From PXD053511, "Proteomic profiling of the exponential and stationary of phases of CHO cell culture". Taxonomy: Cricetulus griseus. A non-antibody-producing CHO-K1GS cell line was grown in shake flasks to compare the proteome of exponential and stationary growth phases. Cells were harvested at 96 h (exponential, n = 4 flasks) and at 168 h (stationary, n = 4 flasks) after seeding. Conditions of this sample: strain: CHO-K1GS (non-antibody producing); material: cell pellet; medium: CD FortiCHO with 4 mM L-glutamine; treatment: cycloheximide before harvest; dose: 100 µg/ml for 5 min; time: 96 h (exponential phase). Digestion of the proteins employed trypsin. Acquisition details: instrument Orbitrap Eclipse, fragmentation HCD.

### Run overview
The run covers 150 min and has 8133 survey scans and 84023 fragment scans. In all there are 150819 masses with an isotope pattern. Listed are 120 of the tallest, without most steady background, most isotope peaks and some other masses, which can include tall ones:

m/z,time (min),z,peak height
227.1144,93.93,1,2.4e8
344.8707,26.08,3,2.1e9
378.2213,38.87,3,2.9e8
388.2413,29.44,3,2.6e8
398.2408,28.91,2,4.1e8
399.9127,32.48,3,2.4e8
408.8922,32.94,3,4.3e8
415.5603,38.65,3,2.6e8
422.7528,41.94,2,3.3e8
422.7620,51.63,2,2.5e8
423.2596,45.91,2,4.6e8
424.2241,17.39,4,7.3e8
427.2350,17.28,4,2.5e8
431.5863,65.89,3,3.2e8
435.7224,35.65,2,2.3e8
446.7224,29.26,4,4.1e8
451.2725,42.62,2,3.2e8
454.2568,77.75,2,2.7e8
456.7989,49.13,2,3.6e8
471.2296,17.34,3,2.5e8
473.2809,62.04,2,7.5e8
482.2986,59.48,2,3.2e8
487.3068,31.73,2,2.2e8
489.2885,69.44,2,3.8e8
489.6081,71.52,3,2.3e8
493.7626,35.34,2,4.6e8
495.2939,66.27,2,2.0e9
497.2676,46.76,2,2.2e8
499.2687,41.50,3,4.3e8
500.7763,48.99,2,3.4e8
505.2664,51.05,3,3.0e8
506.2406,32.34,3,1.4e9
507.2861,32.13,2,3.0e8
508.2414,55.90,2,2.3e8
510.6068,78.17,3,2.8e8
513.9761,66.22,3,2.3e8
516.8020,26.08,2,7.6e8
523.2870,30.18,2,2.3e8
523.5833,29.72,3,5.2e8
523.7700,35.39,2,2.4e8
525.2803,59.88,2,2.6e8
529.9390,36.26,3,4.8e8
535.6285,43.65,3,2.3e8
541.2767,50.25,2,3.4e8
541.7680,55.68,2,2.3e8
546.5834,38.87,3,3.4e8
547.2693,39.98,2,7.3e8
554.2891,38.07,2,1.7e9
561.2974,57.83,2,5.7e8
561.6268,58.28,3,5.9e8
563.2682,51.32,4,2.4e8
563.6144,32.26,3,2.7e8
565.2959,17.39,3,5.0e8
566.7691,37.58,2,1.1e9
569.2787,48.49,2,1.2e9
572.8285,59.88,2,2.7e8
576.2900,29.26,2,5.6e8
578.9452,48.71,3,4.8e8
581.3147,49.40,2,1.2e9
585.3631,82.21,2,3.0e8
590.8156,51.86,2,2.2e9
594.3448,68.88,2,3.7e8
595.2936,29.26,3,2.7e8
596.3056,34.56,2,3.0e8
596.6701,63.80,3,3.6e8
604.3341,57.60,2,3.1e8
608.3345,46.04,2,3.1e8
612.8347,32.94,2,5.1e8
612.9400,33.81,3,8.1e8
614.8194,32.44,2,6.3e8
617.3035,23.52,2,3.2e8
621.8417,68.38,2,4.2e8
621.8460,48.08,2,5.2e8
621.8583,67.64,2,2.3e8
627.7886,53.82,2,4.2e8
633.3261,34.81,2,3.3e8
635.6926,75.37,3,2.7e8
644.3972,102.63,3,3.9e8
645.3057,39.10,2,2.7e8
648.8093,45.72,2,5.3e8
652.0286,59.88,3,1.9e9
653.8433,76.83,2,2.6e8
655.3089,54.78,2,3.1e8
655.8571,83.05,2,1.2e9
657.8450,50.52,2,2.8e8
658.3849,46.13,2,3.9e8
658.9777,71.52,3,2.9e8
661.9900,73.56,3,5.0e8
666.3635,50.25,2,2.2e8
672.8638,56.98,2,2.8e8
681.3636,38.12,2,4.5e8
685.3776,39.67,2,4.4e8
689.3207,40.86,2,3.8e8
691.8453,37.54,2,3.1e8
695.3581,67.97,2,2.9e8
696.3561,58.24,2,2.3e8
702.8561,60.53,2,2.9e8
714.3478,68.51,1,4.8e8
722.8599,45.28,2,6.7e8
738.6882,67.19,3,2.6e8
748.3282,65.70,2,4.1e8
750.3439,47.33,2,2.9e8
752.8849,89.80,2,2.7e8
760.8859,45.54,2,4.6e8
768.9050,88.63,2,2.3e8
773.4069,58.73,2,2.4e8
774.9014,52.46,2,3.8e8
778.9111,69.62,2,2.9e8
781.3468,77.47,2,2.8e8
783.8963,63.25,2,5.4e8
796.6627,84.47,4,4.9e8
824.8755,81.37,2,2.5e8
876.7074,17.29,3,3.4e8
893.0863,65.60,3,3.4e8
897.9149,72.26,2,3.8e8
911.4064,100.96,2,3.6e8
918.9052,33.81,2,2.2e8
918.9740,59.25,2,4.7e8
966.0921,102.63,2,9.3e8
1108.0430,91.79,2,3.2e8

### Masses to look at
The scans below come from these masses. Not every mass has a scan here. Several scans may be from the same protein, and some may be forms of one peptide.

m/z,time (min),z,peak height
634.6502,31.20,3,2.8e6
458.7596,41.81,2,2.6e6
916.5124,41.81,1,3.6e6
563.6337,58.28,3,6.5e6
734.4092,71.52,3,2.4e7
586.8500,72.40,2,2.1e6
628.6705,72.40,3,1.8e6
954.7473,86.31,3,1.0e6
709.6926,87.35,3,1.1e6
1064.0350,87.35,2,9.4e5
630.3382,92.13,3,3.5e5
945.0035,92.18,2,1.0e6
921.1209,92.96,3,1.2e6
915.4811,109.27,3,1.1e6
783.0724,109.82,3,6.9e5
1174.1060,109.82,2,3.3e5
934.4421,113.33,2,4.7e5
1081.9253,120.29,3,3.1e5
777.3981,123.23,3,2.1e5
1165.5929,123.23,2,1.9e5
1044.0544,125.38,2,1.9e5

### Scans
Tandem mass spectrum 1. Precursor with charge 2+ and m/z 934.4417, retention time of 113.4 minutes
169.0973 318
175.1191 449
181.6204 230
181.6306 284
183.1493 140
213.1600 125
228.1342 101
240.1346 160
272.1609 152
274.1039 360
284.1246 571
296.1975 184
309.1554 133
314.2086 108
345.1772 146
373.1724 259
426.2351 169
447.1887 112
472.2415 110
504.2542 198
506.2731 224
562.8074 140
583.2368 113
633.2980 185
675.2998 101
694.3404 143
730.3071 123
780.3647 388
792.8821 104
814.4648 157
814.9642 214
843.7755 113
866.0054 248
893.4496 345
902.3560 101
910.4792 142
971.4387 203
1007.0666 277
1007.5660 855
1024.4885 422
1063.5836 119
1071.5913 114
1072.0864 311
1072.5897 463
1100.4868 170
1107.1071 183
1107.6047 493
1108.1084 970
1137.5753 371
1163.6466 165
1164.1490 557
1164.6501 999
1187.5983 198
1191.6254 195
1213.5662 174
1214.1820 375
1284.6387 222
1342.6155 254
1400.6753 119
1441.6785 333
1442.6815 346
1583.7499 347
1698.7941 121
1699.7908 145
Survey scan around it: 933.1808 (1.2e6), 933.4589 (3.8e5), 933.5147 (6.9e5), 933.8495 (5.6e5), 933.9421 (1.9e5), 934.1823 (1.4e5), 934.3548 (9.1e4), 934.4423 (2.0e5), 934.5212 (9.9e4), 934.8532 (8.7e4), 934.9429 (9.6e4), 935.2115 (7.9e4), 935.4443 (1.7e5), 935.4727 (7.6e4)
Best match: no confident match

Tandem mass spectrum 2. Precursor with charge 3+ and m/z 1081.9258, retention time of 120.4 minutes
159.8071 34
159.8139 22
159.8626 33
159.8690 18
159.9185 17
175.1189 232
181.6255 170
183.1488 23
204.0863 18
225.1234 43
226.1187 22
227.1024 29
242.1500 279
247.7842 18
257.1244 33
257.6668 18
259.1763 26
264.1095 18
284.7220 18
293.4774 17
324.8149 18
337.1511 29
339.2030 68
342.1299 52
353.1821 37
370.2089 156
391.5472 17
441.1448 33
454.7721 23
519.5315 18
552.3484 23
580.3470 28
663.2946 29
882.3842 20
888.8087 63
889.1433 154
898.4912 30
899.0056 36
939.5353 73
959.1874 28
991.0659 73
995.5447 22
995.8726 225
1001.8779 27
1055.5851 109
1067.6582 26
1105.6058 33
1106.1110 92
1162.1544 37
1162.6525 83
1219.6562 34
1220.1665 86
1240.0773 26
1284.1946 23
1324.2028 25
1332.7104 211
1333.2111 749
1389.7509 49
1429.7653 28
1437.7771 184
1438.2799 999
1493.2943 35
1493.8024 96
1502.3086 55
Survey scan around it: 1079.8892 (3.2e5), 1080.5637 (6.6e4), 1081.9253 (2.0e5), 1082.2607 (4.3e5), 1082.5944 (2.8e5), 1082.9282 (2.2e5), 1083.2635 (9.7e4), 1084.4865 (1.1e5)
Best match: LQQPLPEDLTEALASGVILC[Carbamidomethyl]QLANQLRPR, probability 90%
Interpreted peaks: [(175.12, "y1"), (225.12, "b2-NH3"), (242.15, "b2"), (339.20, "internal QPL"), (342.13, "internal PED"), (353.18, "b3-NH3"), (370.21, "b3"), (552.35, "a5"), (580.35, "b5"), (1105.61, "y20++"), (1162.15, "y21++"), (1162.65, "y21++ iso1"), (1219.66, "y22++"), (1220.17, "y22++ iso1"), (1284.19, "y23++"), (1324.20, "y24-NH3++"), (1332.71, "y24++"), (1437.78, "y26++"), (1493.29, "y27-NH3++"), (1493.80, "y27-NH3++ iso1")]

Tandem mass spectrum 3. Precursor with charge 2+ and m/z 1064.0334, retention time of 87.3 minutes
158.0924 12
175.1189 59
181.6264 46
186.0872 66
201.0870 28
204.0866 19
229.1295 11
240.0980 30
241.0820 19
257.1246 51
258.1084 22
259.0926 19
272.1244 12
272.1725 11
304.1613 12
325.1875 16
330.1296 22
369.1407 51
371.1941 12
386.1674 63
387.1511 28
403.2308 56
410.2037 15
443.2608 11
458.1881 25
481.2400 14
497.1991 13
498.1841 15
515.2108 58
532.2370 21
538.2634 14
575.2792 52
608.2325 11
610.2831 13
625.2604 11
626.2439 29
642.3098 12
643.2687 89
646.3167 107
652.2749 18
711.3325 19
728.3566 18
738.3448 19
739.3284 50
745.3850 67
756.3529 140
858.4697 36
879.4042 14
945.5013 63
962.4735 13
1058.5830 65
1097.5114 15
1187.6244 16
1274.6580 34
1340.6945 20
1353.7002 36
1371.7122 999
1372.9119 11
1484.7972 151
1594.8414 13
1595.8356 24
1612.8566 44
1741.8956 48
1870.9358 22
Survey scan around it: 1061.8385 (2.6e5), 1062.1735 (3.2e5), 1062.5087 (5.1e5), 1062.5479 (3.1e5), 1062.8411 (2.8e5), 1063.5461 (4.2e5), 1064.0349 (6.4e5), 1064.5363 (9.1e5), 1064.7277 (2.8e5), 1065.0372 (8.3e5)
Best match: NAAEEQLPSELSLVAGDVER, probability 99%
Interpreted peaks: [(158.09, "a2"), (175.12, "y1"), (186.09, "b2"), (201.09, "internal AE"), (229.13, "a3"), (240.10, "b3-NH3"), (241.08, "internal EE-H2O"), (257.12, "b3"), (258.11, "internal EQ"), (259.09, "internal EE"), (272.12, "internal AAE"), (304.16, "y2"), (330.13, "internal AEE"), (369.14, "b4-NH3"), (371.19, "internal EQL"), (386.17, "b4"), (387.15, "internal EEQ"), (403.23, "y3"), (458.19, "internal AEEQ"), (497.20, "b5-H2O"), (498.18, "b5-NH3"), (515.21, "b5"), (575.28, "y5"), (625.26, "b6-H2O"), (626.24, "b6-NH3"), (643.27, "b6"), (646.32, "y6"), (728.36, "y7-NH3"), (738.34, "b7-H2O"), (739.33, "b7-NH3"), (745.39, "y7"), (756.35, "b7"), (858.47, "y8"), (945.50, "y9"), (1058.58, "y10"), (1187.62, "y11"), (1274.66, "y12"), (1353.70, "y13-H2O"), (1371.71, "y13"), (1484.80, "y14"), (1594.84, "y15-H2O"), (1595.84, "y15-NH3"), (1612.86, "y15"), (1741.90, "y16"), (1870.94, "y17")]

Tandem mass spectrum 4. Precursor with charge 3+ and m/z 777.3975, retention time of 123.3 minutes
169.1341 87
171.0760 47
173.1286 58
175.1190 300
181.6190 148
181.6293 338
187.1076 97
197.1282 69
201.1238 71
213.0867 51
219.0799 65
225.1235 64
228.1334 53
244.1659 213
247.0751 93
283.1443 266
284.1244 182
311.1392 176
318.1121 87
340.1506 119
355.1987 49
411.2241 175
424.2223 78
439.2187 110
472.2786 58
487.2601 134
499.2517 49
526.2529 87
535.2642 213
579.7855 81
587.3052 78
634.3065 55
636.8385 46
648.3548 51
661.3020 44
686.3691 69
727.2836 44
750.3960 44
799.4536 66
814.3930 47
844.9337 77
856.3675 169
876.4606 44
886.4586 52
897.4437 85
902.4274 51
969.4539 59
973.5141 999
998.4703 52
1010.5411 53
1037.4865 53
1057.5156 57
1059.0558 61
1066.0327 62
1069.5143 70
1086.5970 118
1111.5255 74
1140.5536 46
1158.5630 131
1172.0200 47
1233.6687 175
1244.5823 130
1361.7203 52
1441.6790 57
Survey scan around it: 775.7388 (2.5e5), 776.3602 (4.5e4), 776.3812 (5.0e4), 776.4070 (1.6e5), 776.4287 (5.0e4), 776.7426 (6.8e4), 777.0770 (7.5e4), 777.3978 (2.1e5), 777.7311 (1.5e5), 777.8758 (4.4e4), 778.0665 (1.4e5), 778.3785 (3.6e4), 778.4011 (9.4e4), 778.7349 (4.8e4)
Best match: [Gln->pyro-Glu]-QLDVSSNELQFLPVELC[Carbamidomethyl]SLR, probability 99%
Interpreted peaks: [(173.13, "internal SL-CO"), (175.12, "y1"), (187.11, "internal VS"), (197.13, "a2"), (201.12, "internal SL"), (225.12, "b2"), (340.15, "b3"), (411.22, "a4"), (439.22, "b4"), (487.26, "y8++"), (526.25, "b5"), (535.26, "y4"), (648.35, "y5"), (856.37, "b8"), (876.46, "y7"), (969.45, "b9"), (973.51, "y8"), (1086.60, "y9"), (1233.67, "y10"), (1244.58, "b11"), (1361.72, "y11")]

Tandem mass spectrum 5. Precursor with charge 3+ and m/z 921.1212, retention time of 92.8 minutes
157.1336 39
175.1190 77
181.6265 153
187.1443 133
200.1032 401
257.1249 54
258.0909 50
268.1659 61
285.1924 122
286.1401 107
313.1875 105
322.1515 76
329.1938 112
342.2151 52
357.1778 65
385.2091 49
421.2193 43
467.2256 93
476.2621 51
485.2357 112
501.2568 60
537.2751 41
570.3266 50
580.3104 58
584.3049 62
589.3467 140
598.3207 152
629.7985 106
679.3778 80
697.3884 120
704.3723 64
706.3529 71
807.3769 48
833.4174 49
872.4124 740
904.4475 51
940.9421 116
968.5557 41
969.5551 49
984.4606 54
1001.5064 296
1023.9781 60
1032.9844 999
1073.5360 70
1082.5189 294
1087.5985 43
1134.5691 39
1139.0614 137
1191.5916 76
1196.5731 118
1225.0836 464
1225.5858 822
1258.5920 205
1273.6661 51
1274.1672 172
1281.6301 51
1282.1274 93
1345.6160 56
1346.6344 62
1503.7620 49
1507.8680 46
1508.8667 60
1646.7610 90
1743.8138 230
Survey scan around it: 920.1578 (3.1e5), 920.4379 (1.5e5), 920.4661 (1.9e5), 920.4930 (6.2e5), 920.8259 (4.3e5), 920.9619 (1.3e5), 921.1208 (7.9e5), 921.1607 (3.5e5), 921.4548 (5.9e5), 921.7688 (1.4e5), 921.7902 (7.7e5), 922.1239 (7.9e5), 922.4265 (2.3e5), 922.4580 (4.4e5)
Best match: GAALGDLVPSHPPGFSPC[Carbamidomethyl]PAEDLFPGR, probability 99%
Interpreted peaks: [(175.12, "y1"), (200.10, "b3"), (258.09, "internal PC[Carbamidomethyl]"), (285.19, "a4"), (286.14, "internal LGD"), (313.19, "b4"), (322.15, "internal PSH"), (329.19, "y3"), (357.18, "internal ALGD"), (385.21, "internal GDLV"), (421.22, "internal VPSH"), (467.23, "b6-H2O"), (476.26, "y4"), (485.24, "b6"), (501.26, "y9++"), (570.33, "a7"), (580.31, "b7-H2O"), (589.35, "y5"), (598.32, "b7"), (629.80, "y11++"), (679.38, "b8-H2O"), (697.39, "b8"), (704.37, "y6"), (833.42, "y7"), (872.41, "y16++"), (904.45, "y8"), (940.94, "y17++"), (984.46, "y18++"), (1001.51, "y9"), (1023.98, "y19-H2O++"), (1032.98, "y19++"), (1082.52, "y20++"), (1139.06, "y21++"), (1196.57, "y22++"), (1225.08, "y23++"), (1225.59, "y23++ iso1"), (1258.59, "y11"), (1281.63, "y24++"), (1282.13, "y24++ iso1"), (1345.62, "y12"), (1503.76, "b16"), (1646.76, "y15"), (1743.81, "y16")]

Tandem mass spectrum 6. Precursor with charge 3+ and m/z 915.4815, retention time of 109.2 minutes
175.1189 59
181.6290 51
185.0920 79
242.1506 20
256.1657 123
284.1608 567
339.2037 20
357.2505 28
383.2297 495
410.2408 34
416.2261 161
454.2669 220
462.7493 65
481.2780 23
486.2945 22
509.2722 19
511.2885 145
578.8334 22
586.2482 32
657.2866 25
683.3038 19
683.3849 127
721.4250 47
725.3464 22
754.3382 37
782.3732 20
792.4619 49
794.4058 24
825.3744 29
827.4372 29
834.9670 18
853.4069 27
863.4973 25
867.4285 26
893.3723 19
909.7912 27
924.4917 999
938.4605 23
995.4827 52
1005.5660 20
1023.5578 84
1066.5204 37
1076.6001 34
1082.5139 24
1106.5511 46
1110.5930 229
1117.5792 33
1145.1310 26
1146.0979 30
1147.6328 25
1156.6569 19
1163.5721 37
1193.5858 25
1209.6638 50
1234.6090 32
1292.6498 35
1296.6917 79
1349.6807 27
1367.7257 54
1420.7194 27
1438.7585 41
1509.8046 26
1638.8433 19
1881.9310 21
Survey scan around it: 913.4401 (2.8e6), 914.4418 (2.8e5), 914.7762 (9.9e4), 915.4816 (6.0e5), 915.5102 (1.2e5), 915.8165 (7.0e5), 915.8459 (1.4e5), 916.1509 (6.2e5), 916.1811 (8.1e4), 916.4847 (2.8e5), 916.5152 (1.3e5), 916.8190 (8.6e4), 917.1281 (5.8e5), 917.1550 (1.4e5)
Best match: [Acetyl]-AAVVAGPLAAGGEEAAASVSVPGSPGLPGSR, probability 99%
Interpreted peaks: [(175.12, "y1"), (185.09, "b2"), (256.17, "a3"), (284.16, "b3"), (339.20, "internal AGPL"), (383.23, "b4"), (410.24, "internal PLAAG"), (416.23, "y4"), (454.27, "b5"), (462.75, "y10++"), (509.27, "internal PGSPGL"), (511.29, "b6"), (683.38, "y7"), (721.43, "b8"), (792.46, "b9"), (827.44, "y9"), (863.50, "b10"), (924.49, "y10"), (1023.56, "y11"), (1110.59, "y12"), (1117.58, "y25++"), (1209.66, "y13"), (1296.69, "y14"), (1367.73, "y15"), (1438.76, "y16"), (1509.80, "y17"), (1638.84, "y18"), (1881.93, "y21")]
Likely co-fragmented peptide: GIIRPGTAFELLEAQAATGYVIDPIK, charge 3, m/z 915.18; its peaks: y3 357.25, y9 1005.57, y10 1076.60, y11 1147.63

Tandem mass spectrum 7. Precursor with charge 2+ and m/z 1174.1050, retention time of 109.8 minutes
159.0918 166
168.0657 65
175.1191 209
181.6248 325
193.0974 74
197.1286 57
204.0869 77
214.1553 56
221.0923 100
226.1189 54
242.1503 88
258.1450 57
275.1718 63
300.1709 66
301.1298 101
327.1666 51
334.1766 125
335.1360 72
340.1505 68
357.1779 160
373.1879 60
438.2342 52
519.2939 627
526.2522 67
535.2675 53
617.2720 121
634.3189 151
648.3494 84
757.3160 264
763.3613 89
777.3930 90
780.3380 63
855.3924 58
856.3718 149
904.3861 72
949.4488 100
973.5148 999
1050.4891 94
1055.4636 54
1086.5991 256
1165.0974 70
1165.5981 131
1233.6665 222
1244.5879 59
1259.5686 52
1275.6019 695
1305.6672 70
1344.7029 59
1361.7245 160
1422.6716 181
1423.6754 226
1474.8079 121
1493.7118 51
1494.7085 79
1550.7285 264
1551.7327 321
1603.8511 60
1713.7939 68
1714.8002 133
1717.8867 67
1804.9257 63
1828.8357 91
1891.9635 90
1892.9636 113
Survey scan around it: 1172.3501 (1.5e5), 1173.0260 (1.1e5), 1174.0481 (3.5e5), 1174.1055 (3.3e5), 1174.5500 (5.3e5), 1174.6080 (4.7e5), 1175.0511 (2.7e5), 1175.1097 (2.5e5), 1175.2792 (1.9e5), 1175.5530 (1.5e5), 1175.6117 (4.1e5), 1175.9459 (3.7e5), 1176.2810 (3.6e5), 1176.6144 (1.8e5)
Against scan 4, this peptide measures about 17.02 Da heavier. Recurring here: scan 4's y1, y4, y5, y8, y9, y10 and y11. Shifted by that mass: that scan's b2 to 242.15, b3 to 357.18.
Best match: QLDVSSNELQFLPVELC[Carbamidomethyl]SLR, probability 99%
Interpreted peaks: [(175.12, "y1"), (214.16, "a2"), (242.15, "b2"), (340.15, "b3-NH3"), (357.18, "b3"), (438.23, "b4-H2O"), (526.25, "b5-NH3"), (535.27, "y4"), (648.35, "y5"), (777.39, "y6"), (855.39, "b8-H2O"), (856.37, "b8-NH3"), (973.51, "y8"), (1086.60, "y9"), (1165.10, "precursor-H2O++"), (1165.60, "precursor-NH3++"), (1233.67, "y10"), (1244.59, "b11-NH3"), (1344.70, "y11-NH3"), (1361.72, "y11"), (1474.81, "y12"), (1603.85, "y13"), (1717.89, "y14"), (1804.93, "y15"), (1891.96, "y16"), (1892.96, "y16 iso1")]
Likely co-fragmented peptide: GYIWNYGAFPQTWEDPFQK, charge 2, m/z 1174.05; its peaks: b2 221.09, y2 275.17, b3 334.18, y4 519.29, y5 634.32, y6 763.36, y8 1050.49, y10 1275.60, y11 1422.67, y12 1493.71, y13 1550.73, y14 1713.79

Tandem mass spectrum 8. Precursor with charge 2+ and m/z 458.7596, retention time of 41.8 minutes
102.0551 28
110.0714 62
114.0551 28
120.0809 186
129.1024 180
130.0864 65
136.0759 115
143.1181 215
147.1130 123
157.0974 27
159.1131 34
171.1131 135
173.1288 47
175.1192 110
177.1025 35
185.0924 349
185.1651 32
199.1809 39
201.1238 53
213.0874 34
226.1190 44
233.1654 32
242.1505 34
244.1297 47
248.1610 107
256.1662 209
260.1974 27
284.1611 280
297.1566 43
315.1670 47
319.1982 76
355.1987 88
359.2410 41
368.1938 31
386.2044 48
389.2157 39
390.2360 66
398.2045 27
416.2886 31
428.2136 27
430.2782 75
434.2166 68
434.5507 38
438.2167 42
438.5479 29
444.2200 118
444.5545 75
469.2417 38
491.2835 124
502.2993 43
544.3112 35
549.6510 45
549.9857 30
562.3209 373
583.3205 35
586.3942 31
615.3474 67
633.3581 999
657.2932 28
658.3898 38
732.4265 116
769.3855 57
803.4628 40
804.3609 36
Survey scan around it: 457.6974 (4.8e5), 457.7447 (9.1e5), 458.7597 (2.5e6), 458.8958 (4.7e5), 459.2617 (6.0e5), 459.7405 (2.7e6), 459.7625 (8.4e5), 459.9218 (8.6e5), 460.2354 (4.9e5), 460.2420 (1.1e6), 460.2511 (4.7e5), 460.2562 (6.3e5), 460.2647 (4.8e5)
Best match: [Acetyl]-AAVAATAATK, probability 99%
Interpreted peaks: [(114.06, "b1"), (129.10, "y1-H2O"), (130.09, "y1-NH3"), (143.12, "internal AV-CO"), (147.11, "y1"), (157.10, "a2"), (171.11, "internal AV"), (185.09, "b2"), (226.12, "internal AAT-H2O"), (242.15, "internal AVA"), (244.13, "internal AAT"), (248.16, "y2"), (256.17, "a3"), (284.16, "b3"), (315.17, "internal AATA"), (319.20, "y3"), (355.20, "b4"), (390.24, "y4"), (491.28, "y5"), (544.31, "y6-H2O"), (562.32, "y6"), (615.35, "y7-H2O"), (633.36, "y7"), (732.43, "y8"), (803.46, "y9")]

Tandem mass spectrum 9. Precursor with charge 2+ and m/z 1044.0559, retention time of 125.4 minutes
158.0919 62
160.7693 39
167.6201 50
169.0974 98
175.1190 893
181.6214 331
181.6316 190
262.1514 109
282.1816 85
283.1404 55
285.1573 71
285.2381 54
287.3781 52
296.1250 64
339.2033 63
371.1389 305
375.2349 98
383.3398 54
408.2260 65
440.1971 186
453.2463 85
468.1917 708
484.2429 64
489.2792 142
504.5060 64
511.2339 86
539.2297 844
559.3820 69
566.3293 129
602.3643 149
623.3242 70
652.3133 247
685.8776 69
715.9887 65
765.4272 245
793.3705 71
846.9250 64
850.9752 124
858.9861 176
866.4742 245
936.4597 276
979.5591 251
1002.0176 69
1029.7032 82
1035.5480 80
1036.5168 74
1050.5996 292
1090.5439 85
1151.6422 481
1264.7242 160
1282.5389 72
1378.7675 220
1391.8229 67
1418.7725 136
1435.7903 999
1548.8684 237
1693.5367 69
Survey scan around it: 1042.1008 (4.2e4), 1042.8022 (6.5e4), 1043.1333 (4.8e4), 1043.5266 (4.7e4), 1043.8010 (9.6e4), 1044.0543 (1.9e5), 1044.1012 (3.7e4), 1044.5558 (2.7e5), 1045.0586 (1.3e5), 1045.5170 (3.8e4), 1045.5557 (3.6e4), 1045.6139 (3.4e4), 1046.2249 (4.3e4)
Best match: C[Carbamidomethyl]LN[Ammonia-loss]PALGNLTALTYLNLSR, probability 75%
Interpreted peaks: [(158.09, "y1-NH3"), (169.10, "internal PA"), (175.12, "y1"), (262.15, "y2"), (282.18, "internal PAL"), (285.16, "internal LGN"), (339.20, "internal PALG"), (371.14, "b3"), (375.23, "y3"), (440.20, "a4"), (453.25, "internal PALGN"), (468.19, "b4"), (489.28, "y4"), (511.23, "a5"), (539.23, "b5"), (566.33, "internal PALGNL"), (602.36, "y5"), (652.31, "b6"), (765.43, "y6"), (858.99, "y16++"), (866.47, "y7"), (936.46, "b9"), (979.56, "y8"), (1035.55, "precursor-NH3++"), (1050.60, "y9"), (1090.54, "b11-H2O"), (1151.64, "y10"), (1264.72, "y11"), (1378.77, "y12"), (1418.77, "y13-NH3"), (1435.79, "y13"), (1548.87, "y14")]

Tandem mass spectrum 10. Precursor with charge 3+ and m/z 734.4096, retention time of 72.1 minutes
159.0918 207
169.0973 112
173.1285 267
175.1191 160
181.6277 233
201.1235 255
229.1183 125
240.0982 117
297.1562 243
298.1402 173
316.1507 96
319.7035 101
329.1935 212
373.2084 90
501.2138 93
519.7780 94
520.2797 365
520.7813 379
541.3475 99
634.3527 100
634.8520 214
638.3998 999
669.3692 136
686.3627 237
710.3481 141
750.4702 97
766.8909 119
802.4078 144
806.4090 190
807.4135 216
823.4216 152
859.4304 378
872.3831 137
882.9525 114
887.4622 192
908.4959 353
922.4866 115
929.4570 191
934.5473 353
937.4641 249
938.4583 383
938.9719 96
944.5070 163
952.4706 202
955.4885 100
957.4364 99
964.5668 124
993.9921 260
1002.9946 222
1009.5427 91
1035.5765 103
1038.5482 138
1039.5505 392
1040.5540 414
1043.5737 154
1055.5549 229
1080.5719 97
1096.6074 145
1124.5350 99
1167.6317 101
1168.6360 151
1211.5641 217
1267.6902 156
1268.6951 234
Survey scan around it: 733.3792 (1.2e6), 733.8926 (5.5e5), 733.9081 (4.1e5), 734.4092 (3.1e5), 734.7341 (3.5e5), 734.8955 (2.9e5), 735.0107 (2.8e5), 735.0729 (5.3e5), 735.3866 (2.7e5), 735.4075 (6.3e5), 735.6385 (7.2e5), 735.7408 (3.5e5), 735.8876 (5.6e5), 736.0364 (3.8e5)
Best match: unassigned

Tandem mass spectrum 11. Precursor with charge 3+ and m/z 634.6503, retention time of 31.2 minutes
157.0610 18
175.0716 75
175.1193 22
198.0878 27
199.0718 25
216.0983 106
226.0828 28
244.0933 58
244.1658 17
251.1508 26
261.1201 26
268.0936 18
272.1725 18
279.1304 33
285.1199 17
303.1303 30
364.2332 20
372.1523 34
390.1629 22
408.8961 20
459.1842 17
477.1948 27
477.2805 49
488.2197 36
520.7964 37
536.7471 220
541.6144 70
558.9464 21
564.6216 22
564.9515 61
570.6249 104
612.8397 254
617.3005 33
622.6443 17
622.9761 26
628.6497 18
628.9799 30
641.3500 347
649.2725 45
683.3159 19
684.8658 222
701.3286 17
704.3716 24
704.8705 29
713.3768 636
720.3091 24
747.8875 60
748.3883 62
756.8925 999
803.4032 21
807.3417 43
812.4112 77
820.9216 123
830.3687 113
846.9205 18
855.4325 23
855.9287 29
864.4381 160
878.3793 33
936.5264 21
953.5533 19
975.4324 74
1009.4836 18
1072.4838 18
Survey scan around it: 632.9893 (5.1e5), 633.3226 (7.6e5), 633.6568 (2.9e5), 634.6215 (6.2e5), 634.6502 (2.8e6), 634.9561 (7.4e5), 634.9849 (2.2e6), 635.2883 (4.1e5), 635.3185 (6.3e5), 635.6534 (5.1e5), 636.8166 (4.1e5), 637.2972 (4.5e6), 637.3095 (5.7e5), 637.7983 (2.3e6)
Best match: SSSQSGSGPSSPESIVRPR, probability 99%
Interpreted peaks: [(157.06, "b2-H2O"), (175.07, "b2"), (175.12, "y1"), (198.09, "internal SQ-H2O"), (216.10, "internal SQ"), (244.09, "b3-H2O"), (272.17, "y2"), (285.12, "internal SSQ-H2O"), (303.13, "internal SSQ"), (364.23, "y6++"), (372.15, "b4-H2O"), (390.16, "b4"), (459.18, "b5-H2O"), (477.19, "b5"), (477.28, "y8++"), (520.80, "y9++"), (612.84, "y11++"), (628.65, "precursor-H2O+++"), (628.98, "precursor-NH3+++"), (641.35, "y12++"), (684.87, "y13++"), (704.37, "y14-H2O++"), (704.87, "y14-NH3++"), (713.38, "y14++"), (747.89, "y15-H2O++"), (748.39, "y15-H2O++ iso1"), (756.89, "y15++"), (812.41, "y16-NH3++"), (820.92, "y16++"), (855.43, "y17-H2O++"), (855.93, "y17-NH3++"), (864.44, "y17++"), (936.53, "y8-NH3"), (953.55, "y8")]

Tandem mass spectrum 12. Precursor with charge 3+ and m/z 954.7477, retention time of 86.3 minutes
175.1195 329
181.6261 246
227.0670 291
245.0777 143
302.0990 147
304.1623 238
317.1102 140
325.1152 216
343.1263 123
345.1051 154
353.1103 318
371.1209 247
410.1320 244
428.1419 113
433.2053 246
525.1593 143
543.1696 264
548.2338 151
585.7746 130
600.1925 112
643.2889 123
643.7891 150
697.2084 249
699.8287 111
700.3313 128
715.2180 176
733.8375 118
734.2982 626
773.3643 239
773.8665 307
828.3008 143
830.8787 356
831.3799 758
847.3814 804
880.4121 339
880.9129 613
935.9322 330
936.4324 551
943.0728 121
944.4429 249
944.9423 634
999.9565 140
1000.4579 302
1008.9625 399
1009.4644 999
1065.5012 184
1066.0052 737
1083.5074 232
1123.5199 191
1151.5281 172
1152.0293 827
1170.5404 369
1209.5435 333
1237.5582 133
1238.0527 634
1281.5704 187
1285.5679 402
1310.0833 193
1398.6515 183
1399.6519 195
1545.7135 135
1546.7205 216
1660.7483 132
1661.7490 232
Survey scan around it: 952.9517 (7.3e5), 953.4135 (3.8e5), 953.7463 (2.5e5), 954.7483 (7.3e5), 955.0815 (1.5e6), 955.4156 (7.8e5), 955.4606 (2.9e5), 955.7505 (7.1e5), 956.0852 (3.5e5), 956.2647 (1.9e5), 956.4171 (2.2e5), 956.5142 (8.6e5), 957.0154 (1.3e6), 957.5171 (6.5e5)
Best match: EDGSGDGDLEQVDFIDSHVLGEDEER, probability 99%
Interpreted peaks: [(175.12, "y1"), (227.07, "b2-H2O"), (245.08, "b2"), (302.10, "b3"), (304.16, "y2"), (317.11, "internal DGSG"), (345.11, "internal GDGD"), (371.12, "b4-H2O"), (428.14, "b5-H2O"), (433.21, "y3"), (543.17, "b6-H2O"), (548.23, "y4"), (585.77, "y10++"), (600.19, "b7-H2O"), (643.29, "y11++"), (643.79, "y11++ iso1"), (699.83, "y12++"), (700.33, "y12++ iso1"), (715.22, "b8-H2O"), (734.30, "y6"), (773.36, "y13++"), (773.87, "y13++ iso1"), (828.30, "b9-H2O"), (830.88, "y14++"), (847.38, "y7"), (880.41, "y15++"), (880.91, "y15++ iso1"), (935.93, "y16-NH3++"), (936.43, "y16-NH3++ iso1"), (944.44, "y16++"), (999.96, "y17-H2O++"), (1000.46, "y17-NH3++"), (1008.96, "y17++"), (1065.50, "y18++"), (1083.51, "y9"), (1151.53, "y20++"), (1170.54, "y10"), (1237.56, "y22++"), (1285.57, "y11"), (1398.65, "y12"), (1399.65, "y12 iso1"), (1545.71, "y13"), (1546.72, "y13 iso1"), (1660.75, "y14"), (1661.75, "y14 iso1")]

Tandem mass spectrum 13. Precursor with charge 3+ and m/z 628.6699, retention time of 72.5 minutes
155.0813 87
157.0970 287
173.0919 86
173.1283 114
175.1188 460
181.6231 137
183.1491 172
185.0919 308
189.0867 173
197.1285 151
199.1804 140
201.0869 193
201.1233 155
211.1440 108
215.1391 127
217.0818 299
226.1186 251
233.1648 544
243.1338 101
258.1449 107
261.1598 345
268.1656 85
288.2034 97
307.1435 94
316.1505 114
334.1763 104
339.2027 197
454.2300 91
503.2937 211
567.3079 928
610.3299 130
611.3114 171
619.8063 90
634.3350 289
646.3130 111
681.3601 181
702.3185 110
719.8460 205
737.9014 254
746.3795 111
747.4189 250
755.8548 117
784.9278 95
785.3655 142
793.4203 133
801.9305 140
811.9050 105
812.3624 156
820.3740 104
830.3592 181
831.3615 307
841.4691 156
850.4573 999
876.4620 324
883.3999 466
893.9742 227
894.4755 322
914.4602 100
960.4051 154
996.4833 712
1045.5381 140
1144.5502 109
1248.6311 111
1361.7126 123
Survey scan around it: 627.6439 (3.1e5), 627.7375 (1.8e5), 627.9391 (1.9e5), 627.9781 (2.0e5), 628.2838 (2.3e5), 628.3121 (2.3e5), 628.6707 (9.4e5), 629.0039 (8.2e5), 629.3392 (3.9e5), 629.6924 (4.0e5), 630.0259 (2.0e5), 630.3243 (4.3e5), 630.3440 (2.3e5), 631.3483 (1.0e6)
Best match: PSPQILDEKELMSQLR, probability 99%
Interpreted peaks: [(157.10, "a2"), (175.12, "y1"), (185.09, "b2"), (288.20, "y2"), (339.20, "internal PQI"), (503.29, "y4"), (567.31, "y9++"), (634.34, "y5"), (681.36, "y11++"), (737.90, "y12++"), (747.42, "y6"), (793.42, "y13-NH3++"), (801.93, "y13++"), (850.46, "y14++"), (876.46, "y7"), (893.97, "y15++"), (894.48, "y15++ iso1"), (1248.63, "y10"), (1361.71, "y11")]

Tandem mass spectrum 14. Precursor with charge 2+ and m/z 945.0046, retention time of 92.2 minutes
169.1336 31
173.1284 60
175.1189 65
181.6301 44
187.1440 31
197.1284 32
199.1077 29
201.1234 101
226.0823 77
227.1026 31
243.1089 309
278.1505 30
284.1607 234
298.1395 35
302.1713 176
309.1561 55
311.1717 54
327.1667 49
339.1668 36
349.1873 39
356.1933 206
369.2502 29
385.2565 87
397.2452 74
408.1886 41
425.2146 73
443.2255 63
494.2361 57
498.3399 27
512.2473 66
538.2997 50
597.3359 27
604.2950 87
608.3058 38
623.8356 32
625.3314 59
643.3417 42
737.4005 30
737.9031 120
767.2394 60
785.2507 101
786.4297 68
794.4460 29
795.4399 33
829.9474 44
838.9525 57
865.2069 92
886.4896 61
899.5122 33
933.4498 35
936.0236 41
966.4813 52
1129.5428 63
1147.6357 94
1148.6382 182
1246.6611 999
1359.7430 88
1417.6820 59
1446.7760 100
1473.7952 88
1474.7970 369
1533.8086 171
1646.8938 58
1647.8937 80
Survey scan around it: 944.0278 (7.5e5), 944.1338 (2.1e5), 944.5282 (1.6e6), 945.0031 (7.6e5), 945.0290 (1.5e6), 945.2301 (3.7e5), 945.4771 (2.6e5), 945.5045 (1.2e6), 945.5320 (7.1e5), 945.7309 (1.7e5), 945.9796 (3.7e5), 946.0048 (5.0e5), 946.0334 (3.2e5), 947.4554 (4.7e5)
Best match: NQLSSLPSYIC[Carbamidomethyl]QLPLR, probability 99%
Interpreted peaks: [(173.13, "internal LS-CO"), (175.12, "y1"), (201.12, "internal LS"), (226.08, "b2-NH3"), (243.11, "b2"), (339.17, "b3-NH3"), (356.19, "b3"), (385.26, "y3"), (425.21, "b4-H2O"), (443.23, "b4"), (498.34, "y4"), (512.25, "b5-H2O"), (623.84, "y10++"), (625.33, "b6-H2O"), (643.34, "b6"), (786.43, "y6"), (899.51, "y7"), (1246.66, "y10"), (1359.74, "y11"), (1446.78, "y12"), (1533.81, "y13"), (1646.89, "y14"), (1647.89, "y14 iso1")]

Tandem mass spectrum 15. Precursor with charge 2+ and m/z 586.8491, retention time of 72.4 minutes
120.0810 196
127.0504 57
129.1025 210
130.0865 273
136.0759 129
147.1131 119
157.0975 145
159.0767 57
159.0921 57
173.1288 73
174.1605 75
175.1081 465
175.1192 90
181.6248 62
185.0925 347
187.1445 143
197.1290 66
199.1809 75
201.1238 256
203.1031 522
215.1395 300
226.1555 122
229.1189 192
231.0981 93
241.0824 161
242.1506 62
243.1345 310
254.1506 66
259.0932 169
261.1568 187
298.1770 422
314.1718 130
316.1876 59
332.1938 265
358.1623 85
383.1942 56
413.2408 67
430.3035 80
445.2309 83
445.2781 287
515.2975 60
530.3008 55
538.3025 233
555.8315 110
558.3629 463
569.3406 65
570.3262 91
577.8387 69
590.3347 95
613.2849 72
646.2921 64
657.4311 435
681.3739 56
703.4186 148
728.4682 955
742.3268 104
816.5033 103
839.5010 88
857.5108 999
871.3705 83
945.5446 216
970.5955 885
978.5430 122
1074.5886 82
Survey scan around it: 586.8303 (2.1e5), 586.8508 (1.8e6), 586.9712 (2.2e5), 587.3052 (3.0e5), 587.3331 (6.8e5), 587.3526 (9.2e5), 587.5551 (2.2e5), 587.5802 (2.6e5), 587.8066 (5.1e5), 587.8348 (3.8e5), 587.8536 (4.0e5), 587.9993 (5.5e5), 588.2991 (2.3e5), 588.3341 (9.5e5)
Best match: TTLEAVILAGGK, probability 99%
Interpreted peaks: [(129.10, "y1-H2O"), (130.09, "y1-NH3"), (147.11, "y1"), (175.11, "a2"), (185.09, "b2-H2O"), (187.14, "internal TL-CO"), (197.13, "internal TL-H2O"), (203.10, "b2"), (215.14, "internal TL"), (242.15, "internal LAG"), (243.13, "internal LE"), (261.16, "y3"), (298.18, "b3-H2O"), (314.17, "internal LEA"), (316.19, "b3"), (332.19, "y4"), (413.24, "internal LEAV"), (445.23, "b4"), (445.28, "y5"), (558.36, "y6"), (577.84, "precursor-H2O++"), (657.43, "y7"), (728.47, "y8"), (839.50, "y9-H2O"), (857.51, "y9"), (970.60, "y10")]

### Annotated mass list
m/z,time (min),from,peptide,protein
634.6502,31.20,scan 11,SSSQSGSGPSSPESIVRPR,Lrch4
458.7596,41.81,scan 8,[Acetyl]-AAVAATAATK,Hacd2
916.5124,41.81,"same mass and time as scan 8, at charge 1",[Acetyl]-AAVAATAATK,Hacd2
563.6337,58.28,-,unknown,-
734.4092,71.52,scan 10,unknown,-
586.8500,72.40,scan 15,TTLEAVILAGGK,Lrch4
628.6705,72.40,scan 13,PSPQILDEKELMSQLR,Lrch4
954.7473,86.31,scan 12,EDGSGDGDLEQVDFIDSHVLGEDEER,Lrch4
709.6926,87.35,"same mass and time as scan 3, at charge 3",NAAEEQLPSELSLVAGDVER,Lrch4
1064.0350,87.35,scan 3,NAAEEQLPSELSLVAGDVER,Lrch4
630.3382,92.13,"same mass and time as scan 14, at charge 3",NQLSSLPSYIC[Carbamidomethyl]QLPLR,Lrch4
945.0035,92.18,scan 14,NQLSSLPSYIC[Carbamidomethyl]QLPLR,Lrch4
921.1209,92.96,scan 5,GAALGDLVPSHPPGFSPC[Carbamidomethyl]PAEDLFPGR,Lrch4
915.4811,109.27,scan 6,[Acetyl]-AAVVAGPLAAGGEEAAASVSVPGSPGLPGSR,Lrch4
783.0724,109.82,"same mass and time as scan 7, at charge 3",QLDVSSNELQFLPVELC[Carbamidomethyl]SLR,Lrch4
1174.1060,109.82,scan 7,QLDVSSNELQFLPVELC[Carbamidomethyl]SLR,Lrch4
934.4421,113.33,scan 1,unknown,-
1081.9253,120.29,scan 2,LQQPLPEDLTEALASGVILC[Carbamidomethyl]QLANQLRPR,Lrch4
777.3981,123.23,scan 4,[Gln->pyro-Glu]-QLDVSSNELQFLPVELC[Carbamidomethyl]SLR,Lrch4
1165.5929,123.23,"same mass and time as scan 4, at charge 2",[Gln->pyro-Glu]-QLDVSSNELQFLPVELC[Carbamidomethyl]SLR,Lrch4
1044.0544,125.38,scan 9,C[Carbamidomethyl]LN[Ammonia-loss]PALGNLTALTYLNLSR (uncertain),"Lrch4, if the peptide is right"

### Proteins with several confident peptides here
- Scans 2, 3, 4, 5, 6, 7, 11, 12, 13, 14 and 15: 10 peptides of Leucine-rich repeat and calponin homology domain-containing protein 4 (Lrch4, A0A3L7HPC6). These scans cover residues 2-32, 124-139, 163-182, 266-292, 343-388, 510-544, 551-579 and 636-647 of its 682 residues. Scan 9 may belong here too.